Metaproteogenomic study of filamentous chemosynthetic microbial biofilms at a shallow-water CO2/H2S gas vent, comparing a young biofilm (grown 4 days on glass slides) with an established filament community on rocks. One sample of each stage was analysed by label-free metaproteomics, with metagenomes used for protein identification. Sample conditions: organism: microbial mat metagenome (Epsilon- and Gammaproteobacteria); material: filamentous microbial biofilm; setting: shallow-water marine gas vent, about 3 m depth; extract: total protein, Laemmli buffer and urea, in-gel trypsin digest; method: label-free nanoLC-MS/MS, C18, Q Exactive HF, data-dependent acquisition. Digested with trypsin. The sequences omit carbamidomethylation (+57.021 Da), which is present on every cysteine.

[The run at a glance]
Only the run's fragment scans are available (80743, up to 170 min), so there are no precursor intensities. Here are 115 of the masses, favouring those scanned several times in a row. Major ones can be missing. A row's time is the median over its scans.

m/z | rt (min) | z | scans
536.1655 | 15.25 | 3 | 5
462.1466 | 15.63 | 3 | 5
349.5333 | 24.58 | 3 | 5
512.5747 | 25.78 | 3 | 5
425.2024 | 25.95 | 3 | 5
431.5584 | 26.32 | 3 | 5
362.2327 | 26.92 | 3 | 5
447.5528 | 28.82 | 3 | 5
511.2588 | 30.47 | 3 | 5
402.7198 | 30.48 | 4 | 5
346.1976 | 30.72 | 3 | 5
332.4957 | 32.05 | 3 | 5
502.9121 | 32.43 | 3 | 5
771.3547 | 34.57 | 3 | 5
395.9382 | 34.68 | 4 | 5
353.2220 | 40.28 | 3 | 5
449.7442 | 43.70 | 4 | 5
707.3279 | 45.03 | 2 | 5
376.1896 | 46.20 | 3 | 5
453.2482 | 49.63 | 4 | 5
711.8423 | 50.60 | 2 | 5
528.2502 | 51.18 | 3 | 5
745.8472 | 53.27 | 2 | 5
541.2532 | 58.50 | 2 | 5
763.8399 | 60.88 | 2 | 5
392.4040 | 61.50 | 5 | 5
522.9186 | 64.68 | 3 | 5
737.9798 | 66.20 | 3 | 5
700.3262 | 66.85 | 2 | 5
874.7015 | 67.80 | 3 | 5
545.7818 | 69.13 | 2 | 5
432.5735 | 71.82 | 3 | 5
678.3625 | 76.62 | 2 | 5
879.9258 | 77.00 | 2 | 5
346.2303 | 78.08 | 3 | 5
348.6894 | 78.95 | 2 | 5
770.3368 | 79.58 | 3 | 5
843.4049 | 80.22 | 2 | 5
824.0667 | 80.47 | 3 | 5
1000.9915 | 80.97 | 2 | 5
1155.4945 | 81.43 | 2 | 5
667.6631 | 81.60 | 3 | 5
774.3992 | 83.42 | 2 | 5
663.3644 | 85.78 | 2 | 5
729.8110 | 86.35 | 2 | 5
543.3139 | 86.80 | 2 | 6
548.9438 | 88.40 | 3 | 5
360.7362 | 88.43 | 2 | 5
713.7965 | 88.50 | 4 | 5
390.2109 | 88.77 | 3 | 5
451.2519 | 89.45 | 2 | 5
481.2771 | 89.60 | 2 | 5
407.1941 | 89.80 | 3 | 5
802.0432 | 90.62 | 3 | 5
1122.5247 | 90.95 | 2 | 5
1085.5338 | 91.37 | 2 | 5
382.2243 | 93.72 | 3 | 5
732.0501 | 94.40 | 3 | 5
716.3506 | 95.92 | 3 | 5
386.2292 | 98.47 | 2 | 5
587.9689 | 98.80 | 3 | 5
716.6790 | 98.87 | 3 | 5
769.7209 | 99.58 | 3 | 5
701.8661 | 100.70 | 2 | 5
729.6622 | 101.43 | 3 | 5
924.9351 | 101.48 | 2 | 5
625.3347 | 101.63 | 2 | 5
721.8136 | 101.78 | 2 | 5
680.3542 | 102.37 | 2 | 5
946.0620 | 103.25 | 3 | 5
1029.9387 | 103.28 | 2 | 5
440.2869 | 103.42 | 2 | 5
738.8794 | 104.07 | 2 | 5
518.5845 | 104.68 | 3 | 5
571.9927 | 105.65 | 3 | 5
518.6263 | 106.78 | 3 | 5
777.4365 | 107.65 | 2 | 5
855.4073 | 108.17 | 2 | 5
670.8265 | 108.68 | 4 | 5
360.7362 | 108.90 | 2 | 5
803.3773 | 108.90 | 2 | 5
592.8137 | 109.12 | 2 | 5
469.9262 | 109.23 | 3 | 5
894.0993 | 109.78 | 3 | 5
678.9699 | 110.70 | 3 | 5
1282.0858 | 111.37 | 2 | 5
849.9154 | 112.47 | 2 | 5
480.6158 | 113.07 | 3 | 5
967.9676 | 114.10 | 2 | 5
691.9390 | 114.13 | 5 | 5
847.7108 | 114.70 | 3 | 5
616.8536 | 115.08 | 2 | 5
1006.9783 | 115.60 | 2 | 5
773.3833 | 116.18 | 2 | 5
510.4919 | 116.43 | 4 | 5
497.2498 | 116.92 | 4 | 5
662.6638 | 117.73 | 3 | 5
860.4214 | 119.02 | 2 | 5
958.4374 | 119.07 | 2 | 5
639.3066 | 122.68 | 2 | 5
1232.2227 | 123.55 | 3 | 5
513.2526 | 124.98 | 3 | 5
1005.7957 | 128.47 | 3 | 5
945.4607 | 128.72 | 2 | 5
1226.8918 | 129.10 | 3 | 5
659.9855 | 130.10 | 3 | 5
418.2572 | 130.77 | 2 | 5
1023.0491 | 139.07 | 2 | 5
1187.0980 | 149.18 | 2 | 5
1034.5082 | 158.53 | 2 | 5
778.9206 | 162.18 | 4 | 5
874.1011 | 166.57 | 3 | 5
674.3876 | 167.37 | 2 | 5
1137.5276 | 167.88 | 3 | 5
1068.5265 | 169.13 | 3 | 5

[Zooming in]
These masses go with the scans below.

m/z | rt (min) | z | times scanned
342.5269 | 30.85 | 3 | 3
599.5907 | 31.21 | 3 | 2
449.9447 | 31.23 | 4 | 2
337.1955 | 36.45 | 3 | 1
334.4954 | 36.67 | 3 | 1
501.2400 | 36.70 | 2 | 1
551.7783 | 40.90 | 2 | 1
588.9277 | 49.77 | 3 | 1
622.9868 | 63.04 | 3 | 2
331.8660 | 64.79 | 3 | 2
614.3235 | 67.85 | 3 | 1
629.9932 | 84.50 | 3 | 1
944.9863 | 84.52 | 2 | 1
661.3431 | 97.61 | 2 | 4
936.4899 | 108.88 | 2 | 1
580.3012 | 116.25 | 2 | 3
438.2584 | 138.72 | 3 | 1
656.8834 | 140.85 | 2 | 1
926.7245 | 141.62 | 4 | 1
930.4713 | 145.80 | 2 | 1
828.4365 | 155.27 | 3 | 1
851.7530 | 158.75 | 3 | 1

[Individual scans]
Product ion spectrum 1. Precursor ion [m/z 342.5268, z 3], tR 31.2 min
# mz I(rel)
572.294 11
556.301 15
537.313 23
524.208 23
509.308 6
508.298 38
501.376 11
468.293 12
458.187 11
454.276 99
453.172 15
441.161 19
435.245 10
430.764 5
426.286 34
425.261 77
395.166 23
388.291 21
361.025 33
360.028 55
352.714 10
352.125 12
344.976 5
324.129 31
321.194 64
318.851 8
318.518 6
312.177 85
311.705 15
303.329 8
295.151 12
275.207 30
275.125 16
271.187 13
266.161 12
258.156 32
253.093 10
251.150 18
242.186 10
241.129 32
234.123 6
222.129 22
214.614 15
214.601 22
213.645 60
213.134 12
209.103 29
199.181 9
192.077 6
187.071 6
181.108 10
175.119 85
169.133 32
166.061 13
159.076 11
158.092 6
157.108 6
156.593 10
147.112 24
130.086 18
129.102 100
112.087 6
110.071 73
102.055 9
Ion assignments: {"175.119": "y1 +R", "312.177": "y2 +H", "156.593": "y2^2", "425.261": "y3 +L", "213.134": "y3^2", "572.294": "y4 +M(ox)", "258.156": "b2 +SR(me)", "454.276": "b4 +PV", "157.108": "y1-H2O", "158.092": "y1-NH3", "295.151": "y2-NH3", "508.298": "y4-CH4SO", "241.129": "b2-NH3", "537.313": "b5-CH4SO", "321.194": "precursor-CH4SO^3", "110.071": "H immonium", "112.087": "R-NH3 immonium"}
Top candidate: SR(me)PVM(ox)LHR
Estimated probability: 0.45
Alternative assignments: SR(me)PVM(ox)IHR (0.45)
Leucine and isoleucine cannot be told apart here.

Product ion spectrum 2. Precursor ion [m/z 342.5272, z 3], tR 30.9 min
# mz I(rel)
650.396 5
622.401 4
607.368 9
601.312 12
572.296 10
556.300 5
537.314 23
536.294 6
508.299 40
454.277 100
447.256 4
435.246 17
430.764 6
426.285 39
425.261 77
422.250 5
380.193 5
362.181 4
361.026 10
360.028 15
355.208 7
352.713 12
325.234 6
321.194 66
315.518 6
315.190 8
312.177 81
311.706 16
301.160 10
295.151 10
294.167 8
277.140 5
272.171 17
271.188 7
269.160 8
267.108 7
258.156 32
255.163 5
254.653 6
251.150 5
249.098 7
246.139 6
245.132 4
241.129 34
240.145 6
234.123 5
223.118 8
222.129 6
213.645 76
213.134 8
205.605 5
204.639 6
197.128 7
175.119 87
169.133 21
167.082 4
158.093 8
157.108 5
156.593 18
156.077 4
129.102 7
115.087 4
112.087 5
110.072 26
Ion assignments: {"175.119": "y1 +R", "312.177": "y2 +H", "156.593": "y2^2", "425.261": "y3 +L", "213.134": "y3^2", "572.296": "y4 +M(ox)", "258.156": "b2 +SR(me)", "355.208": "b3 +P", "454.277": "b4 +V", "601.312": "b5 +M(ox)", "301.160": "b5^2", "157.108": "y1-H2O", "158.093": "y1-NH3", "294.167": "y2-H2O", "295.151": "y2-NH3", "508.299": "y4-CH4SO", "607.368": "y5-CH4SO", "240.145": "b2-H2O", "241.129": "b2-NH3", "537.314": "b5-CH4SO", "650.396": "b6-CH4SO", "426.285": "a4", "321.194": "precursor-CH4SO^3", "169.133": "internal PV-CO", "197.128": "internal PV", "251.150": "internal LH", "110.072": "H immonium", "112.087": "R-NH3 immonium"}
Top candidate: SR(me)PVM(ox)LHR
Estimated probability: 0.45
Alternative assignments: SR(me)PVM(ox)IHR (0.45)
Leucine and isoleucine cannot be told apart here.

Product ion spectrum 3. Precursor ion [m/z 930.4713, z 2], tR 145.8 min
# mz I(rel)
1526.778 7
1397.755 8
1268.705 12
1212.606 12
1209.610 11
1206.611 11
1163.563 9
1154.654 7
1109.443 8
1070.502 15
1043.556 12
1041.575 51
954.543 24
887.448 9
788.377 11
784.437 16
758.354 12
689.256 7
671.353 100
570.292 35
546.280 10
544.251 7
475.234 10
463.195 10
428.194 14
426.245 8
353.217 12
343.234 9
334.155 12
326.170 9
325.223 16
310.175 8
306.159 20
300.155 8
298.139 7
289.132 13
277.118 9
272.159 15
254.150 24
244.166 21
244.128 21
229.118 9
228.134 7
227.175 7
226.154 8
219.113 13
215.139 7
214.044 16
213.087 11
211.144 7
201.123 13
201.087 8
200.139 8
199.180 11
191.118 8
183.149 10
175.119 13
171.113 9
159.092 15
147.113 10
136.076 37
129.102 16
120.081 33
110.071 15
Ion assignments: {"147.113": "y1 +K", "244.166": "y2 +P", "475.234": "y4 +CA", "671.353": "y6 +PV", "784.437": "y7 +I", "954.543": "y9 +GL", "1041.575": "y10 +S", "1154.654": "y11 +L", "1268.705": "y12 +N", "1397.755": "y13 +E", "1526.778": "y14 +E", "334.155": "b2 +WF", "463.195": "b3 +E", "129.102": "y1-H2O", "226.154": "y2-H2O", "689.256": "b5-NH3", "306.159": "a2", "428.194": "internal PVCA", "120.081": "F immonium", "159.092": "W immonium"}
Top candidate: WFEENLSGLIPVCAPK
Estimated probability: 0.99
Alternative assignments: n/a

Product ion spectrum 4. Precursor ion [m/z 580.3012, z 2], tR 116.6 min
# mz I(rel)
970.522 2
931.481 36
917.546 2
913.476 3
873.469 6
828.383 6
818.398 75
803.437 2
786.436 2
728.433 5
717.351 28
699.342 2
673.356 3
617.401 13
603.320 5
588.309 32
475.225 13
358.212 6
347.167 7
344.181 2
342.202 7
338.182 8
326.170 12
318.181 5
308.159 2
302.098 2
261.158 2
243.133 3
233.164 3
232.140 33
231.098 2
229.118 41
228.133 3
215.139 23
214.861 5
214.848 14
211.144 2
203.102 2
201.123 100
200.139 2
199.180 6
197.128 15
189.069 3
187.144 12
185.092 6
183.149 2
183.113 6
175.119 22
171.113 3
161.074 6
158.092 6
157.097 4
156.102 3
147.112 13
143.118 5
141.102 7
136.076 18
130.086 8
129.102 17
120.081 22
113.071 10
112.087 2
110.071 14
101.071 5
Ion assignments: {"175.119": "y1 +R", "232.140": "y2 +G", "347.167": "y3 +D", "475.225": "y4 +Q", "588.309": "y5 +I", "717.351": "y6 +E", "818.398": "y7 +T", "931.481": "y8 +L", "229.118": "b2 +DI", "342.202": "b3 +L", "158.092": "y1-NH3", "699.342": "y6-H2O", "913.476": "y8-H2O", "201.123": "a2", "187.144": "internal LT-CO", "197.128": "internal LT-H2O", "203.102": "internal TE-CO", "215.139": "internal LT", "231.098": "internal TE", "243.133": "internal EI", "326.170": "internal LTE-H2O", "344.181": "internal LTE", "101.071": "Q immonium", "112.087": "R-NH3 immonium"}
Top candidate: DILTEIQDGR
Estimated probability: 0.99
Alternative assignments: n/a

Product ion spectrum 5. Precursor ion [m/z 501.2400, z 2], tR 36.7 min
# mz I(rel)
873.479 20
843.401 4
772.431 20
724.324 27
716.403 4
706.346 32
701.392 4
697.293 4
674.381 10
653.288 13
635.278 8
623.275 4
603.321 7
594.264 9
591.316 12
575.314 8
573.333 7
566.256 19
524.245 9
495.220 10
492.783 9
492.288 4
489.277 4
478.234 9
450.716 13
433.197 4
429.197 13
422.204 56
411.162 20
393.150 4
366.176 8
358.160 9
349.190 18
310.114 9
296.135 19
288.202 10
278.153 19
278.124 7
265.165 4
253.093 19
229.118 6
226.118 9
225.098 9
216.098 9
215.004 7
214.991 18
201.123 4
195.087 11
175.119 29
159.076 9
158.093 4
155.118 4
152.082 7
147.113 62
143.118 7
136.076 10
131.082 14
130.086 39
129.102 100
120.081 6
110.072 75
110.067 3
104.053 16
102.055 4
Ion assignments: {"147.113": "y1 +K", "278.153": "y2 +M", "349.190": "y3 +A", "478.234": "y4 +E", "591.316": "y5 +I", "706.346": "y6 +D", "843.401": "y7 +H", "422.204": "y7^2", "450.716": "y8^2 +G", "159.076": "b2 +TG", "296.135": "b3 +H", "411.162": "b4 +D", "524.245": "b5 +I", "653.288": "b6 +E", "724.324": "b7 +A", "129.102": "y1-H2O", "130.086": "y1-NH3", "278.124": "b3-H2O", "393.150": "b4-H2O", "635.278": "b6-H2O", "131.082": "a2", "195.087": "internal GH", "201.123": "internal DI-CO", "225.098": "internal HD-CO", "229.118": "internal DI", "253.093": "internal HD", "310.114": "internal GHD", "358.160": "internal DIE", "366.176": "internal HDI", "429.197": "internal DIEA", "495.220": "internal HDIE", "102.055": "E immonium", "104.053": "M immonium", "110.072": "H immonium"}
Top candidate: TGHDIEAMK
Estimated probability: 0.99
Alternative assignments: n/a

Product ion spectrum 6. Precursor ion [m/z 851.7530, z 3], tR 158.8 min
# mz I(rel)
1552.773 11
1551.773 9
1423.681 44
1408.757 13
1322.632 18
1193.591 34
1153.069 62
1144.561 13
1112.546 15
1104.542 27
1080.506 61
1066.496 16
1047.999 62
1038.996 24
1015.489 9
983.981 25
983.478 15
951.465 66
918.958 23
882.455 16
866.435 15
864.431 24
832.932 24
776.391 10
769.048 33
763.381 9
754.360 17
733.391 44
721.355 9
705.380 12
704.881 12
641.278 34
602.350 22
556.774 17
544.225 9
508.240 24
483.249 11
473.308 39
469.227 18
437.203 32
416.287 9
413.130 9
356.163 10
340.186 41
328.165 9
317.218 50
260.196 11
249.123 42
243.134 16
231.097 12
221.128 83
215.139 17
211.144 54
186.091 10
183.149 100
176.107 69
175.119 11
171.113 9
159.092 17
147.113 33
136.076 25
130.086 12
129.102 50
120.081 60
Ion assignments: {"147.113": "y1 +K", "260.196": "y2 +L", "317.218": "y3 +G", "416.287": "y4 +V", "473.308": "y5 +G", "602.350": "y6 +Q(deam)", "733.391": "y7 +M", "864.431": "y8 +M", "951.465": "y9 +S", "1080.506": "y10 +E", "1193.591": "y11 +I", "918.958": "y17^2", "983.478": "y18^2 +E", "1047.999": "y19^2 +E", "1104.542": "y20^2 +L", "1153.069": "y21^2 +P", "769.048": "y21^3", "249.123": "b2 +FT", "129.102": "y1-H2O", "130.086": "y1-NH3", "1038.996": "y19-H2O^2", "1144.561": "y21-NH3^2", "328.165": "b3-H2O", "221.128": "a2", "171.113": "internal GL", "183.149": "internal PL-CO", "211.144": "internal PL", "215.139": "internal LE-CO", "243.134": "internal LE", "340.186": "internal PLE", "469.227": "internal PLEE", "120.081": "F immonium", "983.981": "y18^2 isotope"}
Top candidate: FTPLEEGELKTDIESMMQ(deam)GVGLK
Estimated probability: 0.99
Alternative assignments: n/a

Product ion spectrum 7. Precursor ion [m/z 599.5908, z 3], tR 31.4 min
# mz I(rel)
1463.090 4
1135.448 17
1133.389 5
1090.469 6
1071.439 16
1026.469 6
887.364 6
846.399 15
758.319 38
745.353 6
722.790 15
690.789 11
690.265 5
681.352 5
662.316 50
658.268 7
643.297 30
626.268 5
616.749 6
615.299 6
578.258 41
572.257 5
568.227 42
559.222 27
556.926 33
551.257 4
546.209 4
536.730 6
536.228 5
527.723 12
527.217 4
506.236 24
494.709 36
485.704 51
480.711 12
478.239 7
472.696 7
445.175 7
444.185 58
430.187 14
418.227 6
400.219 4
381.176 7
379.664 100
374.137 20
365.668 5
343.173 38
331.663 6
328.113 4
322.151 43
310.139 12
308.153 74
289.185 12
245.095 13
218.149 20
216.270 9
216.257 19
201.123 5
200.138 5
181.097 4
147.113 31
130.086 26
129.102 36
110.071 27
Ion assignments: {"147.113": "y1 +K", "218.149": "y2 +A", "289.185": "y3 +A", "418.227": "y4 +E", "662.316": "y6 +PM(ox)", "331.663": "y6^2", "343.173": "b3 +ARD", "506.236": "b4 +Y", "643.297": "b5 +H", "322.151": "b5^2", "758.319": "b6 +D", "379.664": "b6^2", "887.364": "b7 +E", "444.185": "b7^2", "494.709": "b8^2 +T", "1135.448": "b9 +M(ox)", "568.227": "b9^2", "616.749": "b10^2 +P", "690.265": "b11^2 +M(ox)", "129.102": "y1-H2O", "130.086": "y1-NH3", "200.138": "y2-H2O", "201.123": "y2-NH3", "400.219": "y4-H2O", "745.353": "y7-CH4SO", "846.399": "y8-CH4SO", "1090.469": "y10-CH4SO", "626.268": "b5-NH3", "485.704": "b8-H2O^2", "559.222": "b9-H2O^2", "478.239": "a4", "615.299": "a5", "578.258": "precursor-CH4SO^3", "245.095": "internal M(ox)P", "374.137": "internal PM(ox)E", "445.175": "internal PM(ox)EA", "572.257": "internal RDYH", "110.071": "H immonium"}
Top candidate: ARDYHDETM(ox)PM(ox)EAAK
Estimated probability: 0.99
Alternative assignments: n/a

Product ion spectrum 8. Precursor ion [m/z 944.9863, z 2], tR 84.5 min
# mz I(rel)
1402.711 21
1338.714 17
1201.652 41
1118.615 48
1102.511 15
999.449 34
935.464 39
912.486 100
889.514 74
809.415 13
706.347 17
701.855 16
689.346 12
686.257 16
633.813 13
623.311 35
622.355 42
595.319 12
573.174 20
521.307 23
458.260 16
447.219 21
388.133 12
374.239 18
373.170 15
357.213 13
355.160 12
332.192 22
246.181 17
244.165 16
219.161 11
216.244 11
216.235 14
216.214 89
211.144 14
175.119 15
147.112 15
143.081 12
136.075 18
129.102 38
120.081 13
Ion assignments: {"147.112": "y1 +K", "246.181": "y2 +V", "374.239": "y3 +Q", "521.307": "y4 +F", "622.355": "y5 +T", "889.514": "y8 +PAV", "1118.615": "y10 +TQ", "1402.711": "y12 +HM(ox)", "701.855": "y12^2", "143.081": "b2 +AA", "373.170": "b4 +ET", "623.311": "b6 +LH", "999.449": "b9 +M(ox)TQ", "633.813": "b12^2 +PAV", "129.102": "y1-H2O", "357.213": "y3-NH3", "1201.652": "y11-CH4SO", "1338.714": "y12-CH4SO", "355.160": "b4-H2O", "706.347": "b7-CH4SO", "595.319": "a6", "912.486": "precursor-CH4SO^2", "120.081": "F immonium"}
Top candidate: AAETLHM(ox)TQPAVTFQVK isolated at M+1
Estimated probability: 0.99
Alternative assignments: n/a

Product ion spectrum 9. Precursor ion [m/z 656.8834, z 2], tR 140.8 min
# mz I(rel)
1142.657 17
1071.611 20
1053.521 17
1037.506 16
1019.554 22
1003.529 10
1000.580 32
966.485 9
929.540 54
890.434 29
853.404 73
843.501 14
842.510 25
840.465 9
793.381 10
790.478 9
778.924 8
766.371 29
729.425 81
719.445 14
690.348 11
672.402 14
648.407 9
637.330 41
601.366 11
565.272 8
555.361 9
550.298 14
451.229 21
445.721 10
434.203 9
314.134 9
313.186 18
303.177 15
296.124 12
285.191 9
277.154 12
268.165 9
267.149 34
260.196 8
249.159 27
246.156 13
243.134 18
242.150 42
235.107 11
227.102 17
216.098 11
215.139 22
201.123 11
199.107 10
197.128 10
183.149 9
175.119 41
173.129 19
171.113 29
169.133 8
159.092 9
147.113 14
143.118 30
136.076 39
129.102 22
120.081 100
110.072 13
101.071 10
Ion assignments: {"175.119": "y1 +R", "246.156": "y2 +A", "601.366": "y5 +ILE", "672.402": "y6 +A", "729.425": "y7 +G", "842.510": "y8 +L", "929.540": "y9 +S", "1000.580": "y10 +A", "1071.611": "y11 +A", "1142.657": "y12 +A", "171.113": "b2 +GI", "242.150": "b3 +A", "313.186": "b4 +A", "143.118": "a2", "285.191": "a4"}
Top candidate: GIAAASLGAILEAR
Estimated probability: 0.99
Alternative assignments: n/a

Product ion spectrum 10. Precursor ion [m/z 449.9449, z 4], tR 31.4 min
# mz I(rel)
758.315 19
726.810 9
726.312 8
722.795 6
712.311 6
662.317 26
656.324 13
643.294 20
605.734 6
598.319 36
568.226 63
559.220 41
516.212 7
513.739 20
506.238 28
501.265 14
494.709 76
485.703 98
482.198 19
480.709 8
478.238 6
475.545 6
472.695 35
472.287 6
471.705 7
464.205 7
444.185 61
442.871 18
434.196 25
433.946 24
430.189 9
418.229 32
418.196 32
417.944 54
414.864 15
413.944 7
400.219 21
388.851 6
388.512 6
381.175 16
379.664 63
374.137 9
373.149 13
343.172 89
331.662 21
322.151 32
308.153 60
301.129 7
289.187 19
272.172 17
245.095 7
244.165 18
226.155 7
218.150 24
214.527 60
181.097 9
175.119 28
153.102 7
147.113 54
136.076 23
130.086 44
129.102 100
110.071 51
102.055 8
Same neutral mass as scan 7, at another charge and at about the same time. Shared peaks include scan 7's b8^2, b9^2, y1, y2, y3, y4, y6 and y6^2.
Ion assignments: {"147.113": "y1 +K", "218.150": "y2 +A", "289.187": "y3 +A", "418.229": "y4 +E", "662.317": "y6 +PM(ox)", "331.662": "y6^2", "343.172": "b3 +ARD", "506.238": "b4 +Y", "643.294": "b5 +H", "322.151": "b5^2", "758.315": "b6 +D", "379.664": "b6^2", "444.185": "b7^2 +E", "494.709": "b8^2 +T", "568.226": "b9^2 +M(ox)", "129.102": "y1-H2O", "130.086": "y1-NH3", "400.219": "y4-H2O", "501.265": "y5-CH4SO", "598.319": "y6-CH4SO", "485.703": "b8-H2O^2", "559.220": "b9-H2O^2", "478.238": "a4", "433.946": "precursor-CH4SO^4", "245.095": "internal M(ox)P", "301.129": "internal YH", "374.137": "internal PM(ox)E", "516.212": "internal PM(ox)EAA", "102.055": "E immonium", "110.071": "H immonium", "136.076": "Y immonium", "434.196": "precursor-CH4SO^4 isotope"}
Top candidate: ARDYHDETM(ox)PM(ox)EAAK
Estimated probability: 0.99
Alternative assignments: n/a

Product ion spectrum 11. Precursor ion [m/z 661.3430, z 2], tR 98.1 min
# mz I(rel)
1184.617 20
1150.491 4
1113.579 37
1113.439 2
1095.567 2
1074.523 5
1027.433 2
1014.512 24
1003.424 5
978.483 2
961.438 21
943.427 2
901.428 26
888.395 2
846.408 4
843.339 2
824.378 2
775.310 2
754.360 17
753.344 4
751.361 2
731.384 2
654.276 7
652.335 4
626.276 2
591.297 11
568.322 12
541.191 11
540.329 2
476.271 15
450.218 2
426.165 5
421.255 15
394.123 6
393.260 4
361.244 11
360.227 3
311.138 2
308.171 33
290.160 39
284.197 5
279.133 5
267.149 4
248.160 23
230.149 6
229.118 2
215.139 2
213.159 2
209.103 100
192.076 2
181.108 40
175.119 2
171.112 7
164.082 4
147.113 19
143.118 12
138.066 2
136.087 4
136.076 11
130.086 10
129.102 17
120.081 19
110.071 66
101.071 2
Ion assignments: {"147.113": "y1 +K", "248.160": "y2 +T", "361.244": "y3 +L", "476.271": "y4 +D", "591.297": "y5 +D", "754.360": "y6 +Y", "901.428": "y7 +F", "1014.512": "y8 +I", "1113.579": "y9 +V", "1184.617": "y10 +A", "209.103": "b2 +HA", "308.171": "b3 +V", "421.255": "b4 +I", "568.322": "b5 +F", "731.384": "b6 +Y", "846.408": "b7 +D", "961.438": "b8 +D", "1074.523": "b9 +L", "129.102": "y1-H2O", "130.086": "y1-NH3", "230.149": "y2-H2O", "1095.567": "y9-H2O", "290.160": "b3-H2O", "943.427": "b8-H2O", "181.108": "a2", "393.260": "a4", "540.329": "a5", "652.335": "precursor-H2O^2", "143.118": "internal AV-CO", "171.112": "internal AV", "213.159": "internal VI", "215.139": "internal LT", "229.118": "internal DL", "284.197": "internal AVI", "311.138": "internal FY", "360.227": "internal VIF", "394.123": "internal YDD", "426.165": "internal FYD", "541.191": "internal FYDD", "110.071": "H immonium", "120.081": "F immonium", "136.076": "Y immonium"}
Top candidate: HAVIFYDDLTK
Estimated probability: 0.99
Alternative assignments: n/a

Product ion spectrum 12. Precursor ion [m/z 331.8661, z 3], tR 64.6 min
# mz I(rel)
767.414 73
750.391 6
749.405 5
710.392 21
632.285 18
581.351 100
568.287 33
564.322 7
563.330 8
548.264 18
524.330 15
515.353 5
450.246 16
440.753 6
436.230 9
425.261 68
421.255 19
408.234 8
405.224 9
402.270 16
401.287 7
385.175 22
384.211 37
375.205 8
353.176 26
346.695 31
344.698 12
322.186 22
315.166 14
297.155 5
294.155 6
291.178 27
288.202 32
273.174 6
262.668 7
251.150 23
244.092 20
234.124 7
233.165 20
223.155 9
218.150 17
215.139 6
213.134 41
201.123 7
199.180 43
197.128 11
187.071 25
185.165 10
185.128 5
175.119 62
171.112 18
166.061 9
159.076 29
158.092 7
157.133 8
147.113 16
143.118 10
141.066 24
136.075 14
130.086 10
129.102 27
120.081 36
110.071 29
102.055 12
Ion assignments: no ion series assigned
Top candidate: no confident match

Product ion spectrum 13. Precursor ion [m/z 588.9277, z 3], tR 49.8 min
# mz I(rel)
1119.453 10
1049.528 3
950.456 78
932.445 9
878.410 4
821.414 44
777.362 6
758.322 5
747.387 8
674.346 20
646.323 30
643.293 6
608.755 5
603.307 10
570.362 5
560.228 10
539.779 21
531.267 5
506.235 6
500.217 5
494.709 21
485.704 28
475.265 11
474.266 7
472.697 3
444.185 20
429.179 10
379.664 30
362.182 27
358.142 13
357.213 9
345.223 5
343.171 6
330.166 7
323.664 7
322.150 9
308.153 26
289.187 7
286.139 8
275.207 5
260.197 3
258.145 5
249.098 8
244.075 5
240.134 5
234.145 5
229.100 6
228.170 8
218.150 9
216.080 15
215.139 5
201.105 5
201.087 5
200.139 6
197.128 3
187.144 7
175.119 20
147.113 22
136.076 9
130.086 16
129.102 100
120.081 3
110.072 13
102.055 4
Compared with scan 10, the neutral mass is about 31.99 Da lighter. The peaks in common include that scan's b5^2, b6, b6^2, b7^2, b8^2, y1, y2 and y3.
Ion assignments: {"147.113": "y1 +K", "218.150": "y2 +A", "289.187": "y3 +A", "646.323": "y6 +PME", "323.664": "y6^2", "777.362": "y7 +M", "878.410": "y8 +T", "343.171": "b3 +ARD", "506.235": "b4 +Y", "643.293": "b5 +H", "322.150": "b5^2", "758.322": "b6 +D", "379.664": "b6^2", "444.185": "b7^2 +E", "494.709": "b8^2 +T", "1119.453": "b9 +M", "560.228": "b9^2", "608.755": "b10^2 +P", "129.102": "y1-H2O", "130.086": "y1-NH3", "200.139": "y2-H2O", "201.105": "y4-NH3^2", "485.704": "b8-H2O^2", "358.142": "internal PME", "429.179": "internal PMEA", "500.217": "internal PMEAA", "102.055": "E immonium", "110.072": "H immonium", "136.076": "Y immonium"}
Top candidate: ARDYHDETMPMEAAK
Estimated probability: 0.99
Alternative assignments: n/a

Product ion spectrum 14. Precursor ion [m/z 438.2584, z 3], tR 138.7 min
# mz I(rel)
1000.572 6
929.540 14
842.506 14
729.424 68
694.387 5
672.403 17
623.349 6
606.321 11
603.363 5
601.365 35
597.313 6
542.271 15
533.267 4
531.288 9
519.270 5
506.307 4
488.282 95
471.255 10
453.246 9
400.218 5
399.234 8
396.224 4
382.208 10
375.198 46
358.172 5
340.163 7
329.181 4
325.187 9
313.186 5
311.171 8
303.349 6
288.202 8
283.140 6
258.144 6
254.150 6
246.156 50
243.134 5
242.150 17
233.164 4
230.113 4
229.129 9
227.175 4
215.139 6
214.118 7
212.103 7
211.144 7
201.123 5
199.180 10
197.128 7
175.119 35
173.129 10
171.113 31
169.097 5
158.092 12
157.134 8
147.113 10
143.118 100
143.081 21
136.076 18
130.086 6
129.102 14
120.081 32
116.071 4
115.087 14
The same neutral mass as scan 9, at another charge, but 2 min earlier. Recurring here: that scan's y1, y2, y5, y6, y7, y8, y9 and y10.
Ion assignments: {"175.119": "y1 +R", "246.156": "y2 +A", "375.198": "y3 +E", "488.282": "y4 +L", "601.365": "y5 +I", "672.403": "y6 +A", "729.424": "y7 +G", "842.506": "y8 +L", "929.540": "y9 +S", "1000.572": "y10 +A", "171.113": "b2 +GI", "242.150": "b3 +A", "313.186": "b4 +A", "471.255": "b6 +AS", "158.092": "y1-NH3", "229.129": "y2-NH3", "358.172": "y3-NH3", "453.246": "b6-H2O", "623.349": "b8-H2O", "694.387": "b9-H2O", "143.118": "a2", "115.087": "internal AA-CO", "143.081": "internal AA", "173.129": "internal SL-CO", "199.180": "internal IL-CO", "201.123": "internal SL", "212.103": "internal AAS-H2O", "214.118": "internal AAA", "215.139": "internal LE-CO", "227.175": "internal IL", "230.113": "internal AAS", "243.134": "internal LE", "258.144": "internal SLG", "329.181": "internal ASLG"}
Top candidate: GIAAASLGAILEAR
Estimated probability: 0.99
Alternative assignments: n/a

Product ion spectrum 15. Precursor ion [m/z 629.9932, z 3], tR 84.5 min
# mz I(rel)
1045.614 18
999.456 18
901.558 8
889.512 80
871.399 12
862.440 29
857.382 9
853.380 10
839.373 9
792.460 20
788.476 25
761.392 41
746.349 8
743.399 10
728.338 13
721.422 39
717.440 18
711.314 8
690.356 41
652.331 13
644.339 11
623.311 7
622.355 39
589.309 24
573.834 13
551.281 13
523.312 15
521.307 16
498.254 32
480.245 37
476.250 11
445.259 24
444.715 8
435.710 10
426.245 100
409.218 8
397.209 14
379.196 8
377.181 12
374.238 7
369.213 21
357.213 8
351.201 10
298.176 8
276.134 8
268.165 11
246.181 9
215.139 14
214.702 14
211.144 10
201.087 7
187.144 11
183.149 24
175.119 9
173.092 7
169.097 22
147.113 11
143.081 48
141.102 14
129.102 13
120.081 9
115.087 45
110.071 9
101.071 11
Ion assignments: {"147.113": "y1 +K", "246.181": "y2 +V", "374.238": "y3 +Q", "521.307": "y4 +F", "622.355": "y5 +T", "721.422": "y6 +V", "792.460": "y7 +A", "889.512": "y8 +P", "445.259": "y8^2", "143.081": "b2 +AA", "623.311": "b6", "871.399": "b8 +M(ox)T", "999.456": "b9 +Q", "129.102": "y1-H2O", "357.213": "y3-NH3", "853.380": "b8-H2O", "115.087": "a2", "268.165": "internal PAV", "369.213": "internal PAVT", "377.181": "internal TFQ", "476.250": "internal VTFQ", "644.339": "internal PAVTFQ", "101.071": "Q immonium", "110.071": "H immonium", "120.081": "F immonium"}
Top candidate: AAETLHM(ox)TQPAVTFQVK
Estimated probability: 0.99
Alternative assignments: n/a

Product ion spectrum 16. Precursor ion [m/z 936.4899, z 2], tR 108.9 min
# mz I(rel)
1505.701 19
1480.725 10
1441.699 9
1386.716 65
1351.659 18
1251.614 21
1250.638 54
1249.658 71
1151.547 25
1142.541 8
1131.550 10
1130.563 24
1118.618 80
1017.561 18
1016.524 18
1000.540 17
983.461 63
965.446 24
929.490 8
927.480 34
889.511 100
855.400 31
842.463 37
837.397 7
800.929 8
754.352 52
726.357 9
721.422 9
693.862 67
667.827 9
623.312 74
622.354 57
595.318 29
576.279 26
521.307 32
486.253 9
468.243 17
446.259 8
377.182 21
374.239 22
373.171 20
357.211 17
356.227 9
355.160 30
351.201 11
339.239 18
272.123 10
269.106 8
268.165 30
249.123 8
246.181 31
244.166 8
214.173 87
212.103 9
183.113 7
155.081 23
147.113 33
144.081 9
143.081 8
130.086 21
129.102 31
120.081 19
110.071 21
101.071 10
Relative to scan 15, the neutral mass is about 15.99 Da lighter. Shared peaks include scan 15's b6, y1, y2, y3, y4, y5, y6 and y8. Shifted by that mass: scan 15's b8 to 855.400, b9 to 983.461.
Ion assignments: {"147.113": "y1 +K", "246.181": "y2 +V", "374.239": "y3 +Q", "521.307": "y4 +F", "622.354": "y5 +T", "721.422": "y6 +V", "889.511": "y8 +PA", "1017.561": "y9 +Q", "1118.618": "y10 +T", "1249.658": "y11 +M", "1386.716": "y12 +H", "693.862": "y12^2", "800.929": "y14^2 +TL", "143.081": "b2 +AA", "272.123": "b3 +E", "373.171": "b4 +T", "486.253": "b5 +L", "623.312": "b6 +H", "754.352": "b7 +M", "855.400": "b8 +T", "983.461": "b9 +Q", "1151.547": "b11 +PA", "576.279": "b11^2", "1351.659": "b13 +VT", "129.102": "y1-H2O", "130.086": "y1-NH3", "356.227": "y3-H2O", "357.211": "y3-NH3", "1000.540": "y9-NH3", "355.160": "b4-H2O", "468.243": "b5-H2O", "837.397": "b8-H2O", "965.446": "b9-H2O", "667.827": "b13-NH3^2", "1480.725": "b14-H2O", "595.318": "a6", "726.357": "a7", "927.480": "precursor-H2O^2", "249.123": "internal TF", "269.106": "internal HM", "377.182": "internal TFQ", "101.071": "Q immonium", "110.071": "H immonium", "120.081": "F immonium"}
Top candidate: AAETLHMTQPAVTFQVK
Estimated probability: 0.99
Alternative assignments: n/a
Probably mixed in: GPLVM(ox)EVNSSPGLEGIEK (2+, m/z 936.47): b2 155.081, b3 268.165, y4 446.259, y8 842.463, y9 929.490, y10 1016.524, y11 1130.563

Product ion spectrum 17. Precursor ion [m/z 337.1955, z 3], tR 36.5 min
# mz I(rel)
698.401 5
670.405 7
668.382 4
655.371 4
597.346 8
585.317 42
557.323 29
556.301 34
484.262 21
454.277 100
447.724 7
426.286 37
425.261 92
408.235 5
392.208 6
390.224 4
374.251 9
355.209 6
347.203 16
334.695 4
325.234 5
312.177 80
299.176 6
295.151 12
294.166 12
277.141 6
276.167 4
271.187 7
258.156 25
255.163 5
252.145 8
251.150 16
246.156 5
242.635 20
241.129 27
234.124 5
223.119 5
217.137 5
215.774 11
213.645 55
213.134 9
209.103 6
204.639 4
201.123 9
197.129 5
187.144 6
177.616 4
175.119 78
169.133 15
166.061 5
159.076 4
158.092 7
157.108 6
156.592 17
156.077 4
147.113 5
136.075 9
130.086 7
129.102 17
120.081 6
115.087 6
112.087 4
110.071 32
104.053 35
Ion assignments: {"175.119": "y1 +R", "312.177": "y2 +H", "156.592": "y2^2", "425.261": "y3 +L", "213.134": "y3^2", "556.301": "y4 +M", "655.371": "y5 +V", "258.156": "b2 +SR(me)", "355.209": "b3 +P", "454.277": "b4 +V", "585.317": "b5 +M", "698.401": "b6 +L", "157.108": "y1-H2O", "158.092": "y1-NH3", "294.166": "y2-H2O", "295.151": "y2-NH3", "408.235": "y3-NH3", "241.129": "b2-NH3", "557.323": "a5", "670.405": "a6", "169.133": "internal PV-CO", "197.129": "internal PV", "251.150": "internal LH", "104.053": "M immonium", "110.071": "H immonium", "112.087": "R-NH3 immonium"}
Top candidate: SR(me)PVMLHR
Estimated probability: 0.45
Alternative assignments: SR(me)PVMIHR (0.45)
Leucine and isoleucine cannot be told apart here.

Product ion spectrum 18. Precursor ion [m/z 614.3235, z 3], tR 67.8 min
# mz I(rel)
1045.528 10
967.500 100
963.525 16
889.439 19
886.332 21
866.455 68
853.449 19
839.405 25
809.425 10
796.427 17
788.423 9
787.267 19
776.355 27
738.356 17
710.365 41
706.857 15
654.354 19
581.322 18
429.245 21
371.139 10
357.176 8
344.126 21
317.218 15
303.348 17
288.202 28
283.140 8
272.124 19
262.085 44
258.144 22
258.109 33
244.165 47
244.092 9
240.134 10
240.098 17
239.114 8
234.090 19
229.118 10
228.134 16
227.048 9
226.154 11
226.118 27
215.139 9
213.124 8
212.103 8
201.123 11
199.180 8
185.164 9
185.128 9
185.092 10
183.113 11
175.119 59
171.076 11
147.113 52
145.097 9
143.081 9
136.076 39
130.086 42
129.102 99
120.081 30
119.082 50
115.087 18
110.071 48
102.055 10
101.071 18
Ion assignments: {"147.113": "y1 +K", "776.355": "y6", "889.439": "y7 +I", "1045.528": "y9 +GV", "706.857": "y13^2", "429.245": "b5", "654.354": "b7 +PQ", "796.427": "b9 +AA", "853.449": "b10 +G", "129.102": "y1-H2O", "130.086": "y1-NH3", "258.144": "y2-H2O", "240.134": "b3-NH3", "120.081": "b3-H2O^2", "839.405": "b17-NH3^2", "228.134": "internal AGV", "101.071": "Q immonium", "102.055": "E immonium", "110.071": "H immonium"}
Top candidate: KGATAPQAAGVIHTDFEK
Estimated probability: 0.90
Alternative assignments: n/a

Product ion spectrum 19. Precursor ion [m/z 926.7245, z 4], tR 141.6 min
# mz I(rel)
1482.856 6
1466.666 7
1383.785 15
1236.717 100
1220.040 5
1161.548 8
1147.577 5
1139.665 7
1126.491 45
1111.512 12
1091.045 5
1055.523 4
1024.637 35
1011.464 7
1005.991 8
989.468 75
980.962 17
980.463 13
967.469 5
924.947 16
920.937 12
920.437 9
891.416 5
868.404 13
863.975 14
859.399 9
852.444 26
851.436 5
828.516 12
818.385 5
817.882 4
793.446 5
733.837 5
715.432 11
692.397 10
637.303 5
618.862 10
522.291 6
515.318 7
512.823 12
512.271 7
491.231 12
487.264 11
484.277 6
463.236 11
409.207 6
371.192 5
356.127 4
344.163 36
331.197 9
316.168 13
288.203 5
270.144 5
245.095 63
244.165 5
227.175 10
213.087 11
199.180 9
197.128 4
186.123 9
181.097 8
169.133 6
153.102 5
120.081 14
Ion assignments: {"244.165": "y2 +PK", "515.318": "y5 +AVT", "715.432": "y7 +SI", "828.516": "y8 +I", "1024.637": "y10 +PV", "512.823": "y10^2", "1139.665": "y11 +D", "1236.717": "y12 +P", "618.862": "y12^2", "1383.785": "y13 +F", "692.397": "y13^2", "1482.856": "y14 +V", "863.975": "y16^2 +PM(ox)", "637.303": "b6", "851.436": "b8 +TL", "1011.464": "b9 +C", "1126.491": "b10 +D", "1466.666": "b13 +PDK", "733.837": "b13^2", "817.882": "b15^2 +PA", "868.404": "b16^2 +T", "924.947": "b17^2 +L", "989.468": "b18^2 +E", "1111.512": "b20^2 +PM(ox)", "859.399": "b16-H2O^2", "980.463": "b18-H2O^2", "980.962": "b18-NH3^2", "186.123": "a2", "169.133": "internal PV-CO", "197.128": "internal PV", "213.087": "internal DP", "245.095": "internal PM(ox)", "270.144": "internal PAT", "344.163": "internal PM(ox)V", "409.207": "internal PDPV", "491.231": "internal PM(ox)VF", "512.271": "internal PATLE", "522.291": "internal PDPVI", "120.081": "F immonium", "818.385": "b15^2 isotope"}
Top candidate: NVQTGHTLCDPDKPATLEPM(ox)VFPDPVISIAVTPK
Estimated probability: 0.99
Alternative assignments: n/a

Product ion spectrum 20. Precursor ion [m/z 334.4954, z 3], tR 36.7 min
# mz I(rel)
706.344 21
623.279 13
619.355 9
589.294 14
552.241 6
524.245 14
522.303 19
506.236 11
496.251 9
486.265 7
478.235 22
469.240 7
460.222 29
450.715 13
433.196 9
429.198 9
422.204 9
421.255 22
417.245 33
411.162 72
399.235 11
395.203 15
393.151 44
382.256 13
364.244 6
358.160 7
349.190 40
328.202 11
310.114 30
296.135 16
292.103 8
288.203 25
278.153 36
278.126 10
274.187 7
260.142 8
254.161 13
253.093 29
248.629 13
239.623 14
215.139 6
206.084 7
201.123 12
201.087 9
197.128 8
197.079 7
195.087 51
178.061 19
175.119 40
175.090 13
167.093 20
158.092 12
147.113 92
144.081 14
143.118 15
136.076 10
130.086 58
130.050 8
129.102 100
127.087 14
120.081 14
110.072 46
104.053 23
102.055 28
The same neutral mass as scan 5, at another charge and at about the same time. Recurring here: that scan's b5, y1, y2, y3, y4, y6, y7^2 and y8^2.
Ion assignments: {"147.113": "y1 +K", "278.153": "y2 +M", "349.190": "y3 +A", "478.235": "y4 +E", "706.344": "y6 +DI", "422.204": "y7^2 +H", "450.715": "y8^2 +G", "296.135": "b3 +TGH", "411.162": "b4 +D", "206.084": "b4^2", "524.245": "b5 +I", "129.102": "y1-H2O", "130.086": "y1-NH3", "260.142": "y2-H2O", "460.222": "y4-H2O", "278.126": "b3-H2O", "393.151": "b4-H2O", "197.079": "b4-H2O^2", "506.236": "b5-H2O", "496.251": "a5", "167.093": "internal GH-CO", "195.087": "internal GH", "201.087": "internal EA", "253.093": "internal HD", "310.114": "internal GHD", "358.160": "internal DIE", "429.198": "internal DIEA", "102.055": "E immonium", "104.053": "M immonium", "110.072": "H immonium"}
Top candidate: TGHDIEAMK
Estimated probability: 0.99
Alternative assignments: n/a

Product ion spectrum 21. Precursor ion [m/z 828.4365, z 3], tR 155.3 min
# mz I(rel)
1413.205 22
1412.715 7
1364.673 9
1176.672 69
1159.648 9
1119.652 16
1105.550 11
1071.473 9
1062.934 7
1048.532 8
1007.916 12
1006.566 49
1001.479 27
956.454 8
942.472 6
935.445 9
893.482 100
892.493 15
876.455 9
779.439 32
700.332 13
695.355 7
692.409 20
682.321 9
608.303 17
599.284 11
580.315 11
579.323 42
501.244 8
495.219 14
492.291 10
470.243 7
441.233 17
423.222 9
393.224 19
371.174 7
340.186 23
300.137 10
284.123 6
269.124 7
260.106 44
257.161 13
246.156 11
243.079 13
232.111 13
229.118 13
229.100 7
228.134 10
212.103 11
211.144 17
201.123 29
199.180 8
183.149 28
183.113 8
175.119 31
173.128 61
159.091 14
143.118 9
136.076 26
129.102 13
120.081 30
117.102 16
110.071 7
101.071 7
Ion assignments: {"175.119": "y1 +R", "246.156": "y2 +A", "579.323": "y5 +AVY", "692.409": "y6 +L", "779.439": "y7 +S", "893.482": "y8 +N", "1006.566": "y9 +I", "1119.652": "y10 +L", "1176.672": "y11 +G", "892.493": "y17^2", "260.106": "b2 +VC", "470.243": "b4 +PI", "599.284": "b5 +E", "700.332": "b6 +T", "876.455": "y8-NH3", "1159.648": "y11-NH3", "682.321": "b6-H2O", "232.111": "a2", "173.128": "internal SL-CO", "183.113": "internal SL-H2O", "183.149": "internal PI-CO", "201.123": "internal SL", "211.144": "internal PI", "212.103": "internal PN", "228.134": "internal NI", "269.124": "internal GPN", "284.123": "internal PEG", "340.186": "internal PIE", "371.174": "internal CPI", "441.233": "internal PIET", "495.219": "internal PEGPN", "608.303": "internal PEGPNI", "136.076": "Y immonium"}
Top candidate: VCPIETPEGPNIGLINSLAVYAR
Estimated probability: 0.99
Alternative assignments: n/a

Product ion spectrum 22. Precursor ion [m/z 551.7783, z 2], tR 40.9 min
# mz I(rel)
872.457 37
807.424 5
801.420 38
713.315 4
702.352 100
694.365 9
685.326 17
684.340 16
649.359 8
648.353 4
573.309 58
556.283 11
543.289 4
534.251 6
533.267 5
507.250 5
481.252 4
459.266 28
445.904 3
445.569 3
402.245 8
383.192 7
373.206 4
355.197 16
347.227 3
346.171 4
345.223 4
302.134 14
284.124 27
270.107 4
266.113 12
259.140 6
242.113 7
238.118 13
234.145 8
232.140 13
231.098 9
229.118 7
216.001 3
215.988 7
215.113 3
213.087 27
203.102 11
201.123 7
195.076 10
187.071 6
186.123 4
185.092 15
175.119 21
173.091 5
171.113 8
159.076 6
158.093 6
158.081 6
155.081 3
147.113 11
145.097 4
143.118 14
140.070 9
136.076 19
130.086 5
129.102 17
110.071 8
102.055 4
Ion assignments: {"175.119": "y1 +R", "232.140": "y2 +G", "345.223": "y3 +I", "402.245": "y4 +G", "459.266": "y5 +G", "573.309": "y6 +N", "702.352": "y7 +E", "801.420": "y8 +V", "872.457": "y9 +A", "231.098": "b2 +ET", "302.134": "b3 +A", "158.093": "y1-NH3", "215.113": "y2-NH3", "556.283": "y6-NH3", "684.340": "y7-H2O", "685.326": "y7-NH3", "213.087": "b2-H2O", "284.124": "b3-H2O", "383.192": "b4-H2O", "102.055": "a1", "203.102": "a2", "143.118": "internal AV-CO", "145.097": "internal TA-CO", "155.081": "internal TA-H2O", "171.113": "internal AV", "173.091": "internal TA", "201.123": "internal VE-CO", "229.118": "internal VE"}
Top candidate: ETAVENGGIGR
Estimated probability: 0.99
Alternative assignments: n/a

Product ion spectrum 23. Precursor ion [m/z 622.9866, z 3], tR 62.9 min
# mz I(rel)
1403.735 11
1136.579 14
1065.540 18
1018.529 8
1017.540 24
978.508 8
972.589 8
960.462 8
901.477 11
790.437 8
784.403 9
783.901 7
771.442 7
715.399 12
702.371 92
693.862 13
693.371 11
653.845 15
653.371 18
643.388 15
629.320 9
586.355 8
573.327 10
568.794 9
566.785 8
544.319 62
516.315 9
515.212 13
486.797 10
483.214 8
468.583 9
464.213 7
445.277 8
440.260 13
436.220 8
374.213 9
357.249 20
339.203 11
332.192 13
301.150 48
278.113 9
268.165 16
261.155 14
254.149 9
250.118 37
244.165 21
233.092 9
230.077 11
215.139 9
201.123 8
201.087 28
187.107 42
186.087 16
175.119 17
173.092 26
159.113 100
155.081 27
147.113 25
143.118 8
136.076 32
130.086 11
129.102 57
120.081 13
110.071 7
Ion assignments: {"147.113": "y1 +K", "261.155": "y2 +N", "332.192": "y3 +A", "445.277": "y4 +L", "516.315": "y5 +A", "978.508": "y9", "1065.540": "y10 +S", "1136.579": "y11 +A", "568.794": "y11^2", "653.845": "y13^2 +GL", "1403.735": "y14 +P", "702.371": "y14^2", "783.901": "y15^2 +Y", "187.107": "b2 +SV", "301.150": "b3 +N", "464.213": "b4 +Y", "129.102": "y1-H2O", "130.086": "y1-NH3", "693.371": "y14-H2O^2", "693.862": "y14-NH3^2", "784.403": "b8-H2O", "159.113": "a2", "436.220": "a4", "155.081": "internal PG", "186.087": "internal NA", "250.118": "internal NY-CO", "268.165": "internal PGL", "278.113": "internal NY", "339.203": "internal PGLA", "136.076": "Y immonium"}
Top candidate: SVNYPGLASNANYALANK
Estimated probability: 0.90
Alternative assignments: n/a

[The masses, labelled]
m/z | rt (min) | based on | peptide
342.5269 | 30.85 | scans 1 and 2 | SR(me)PVM(ox)LHR (I or L uncertain)
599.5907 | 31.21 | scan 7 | ARDYHDETM(ox)PM(ox)EAAK
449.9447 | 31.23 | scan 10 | ARDYHDETM(ox)PM(ox)EAAK
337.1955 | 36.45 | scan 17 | SR(me)PVMLHR (I or L uncertain)
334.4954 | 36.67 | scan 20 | TGHDIEAMK
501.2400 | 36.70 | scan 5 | TGHDIEAMK
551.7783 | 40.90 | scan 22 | ETAVENGGIGR
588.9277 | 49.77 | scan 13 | ARDYHDETMPMEAAK
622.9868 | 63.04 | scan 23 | SVNYPGLASNANYALANK
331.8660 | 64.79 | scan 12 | no label
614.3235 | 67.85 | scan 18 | KGATAPQAAGVIHTDFEK
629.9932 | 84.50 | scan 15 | AAETLHM(ox)TQPAVTFQVK
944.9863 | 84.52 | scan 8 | AAETLHM(ox)TQPAVTFQVK isolated at M+1
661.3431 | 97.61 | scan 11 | HAVIFYDDLTK
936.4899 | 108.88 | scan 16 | AAETLHMTQPAVTFQVK
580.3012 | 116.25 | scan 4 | DILTEIQDGR
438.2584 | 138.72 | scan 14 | GIAAASLGAILEAR
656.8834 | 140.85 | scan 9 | GIAAASLGAILEAR
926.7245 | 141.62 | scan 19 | NVQTGHTLCDPDKPATLEPM(ox)VFPDPVISIAVTPK
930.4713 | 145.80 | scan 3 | WFEENLSGLIPVCAPK
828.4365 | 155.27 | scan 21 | VCPIETPEGPNIGLINSLAVYAR
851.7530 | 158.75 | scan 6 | FTPLEEGELKTDIESMMQ(deam)GVGLK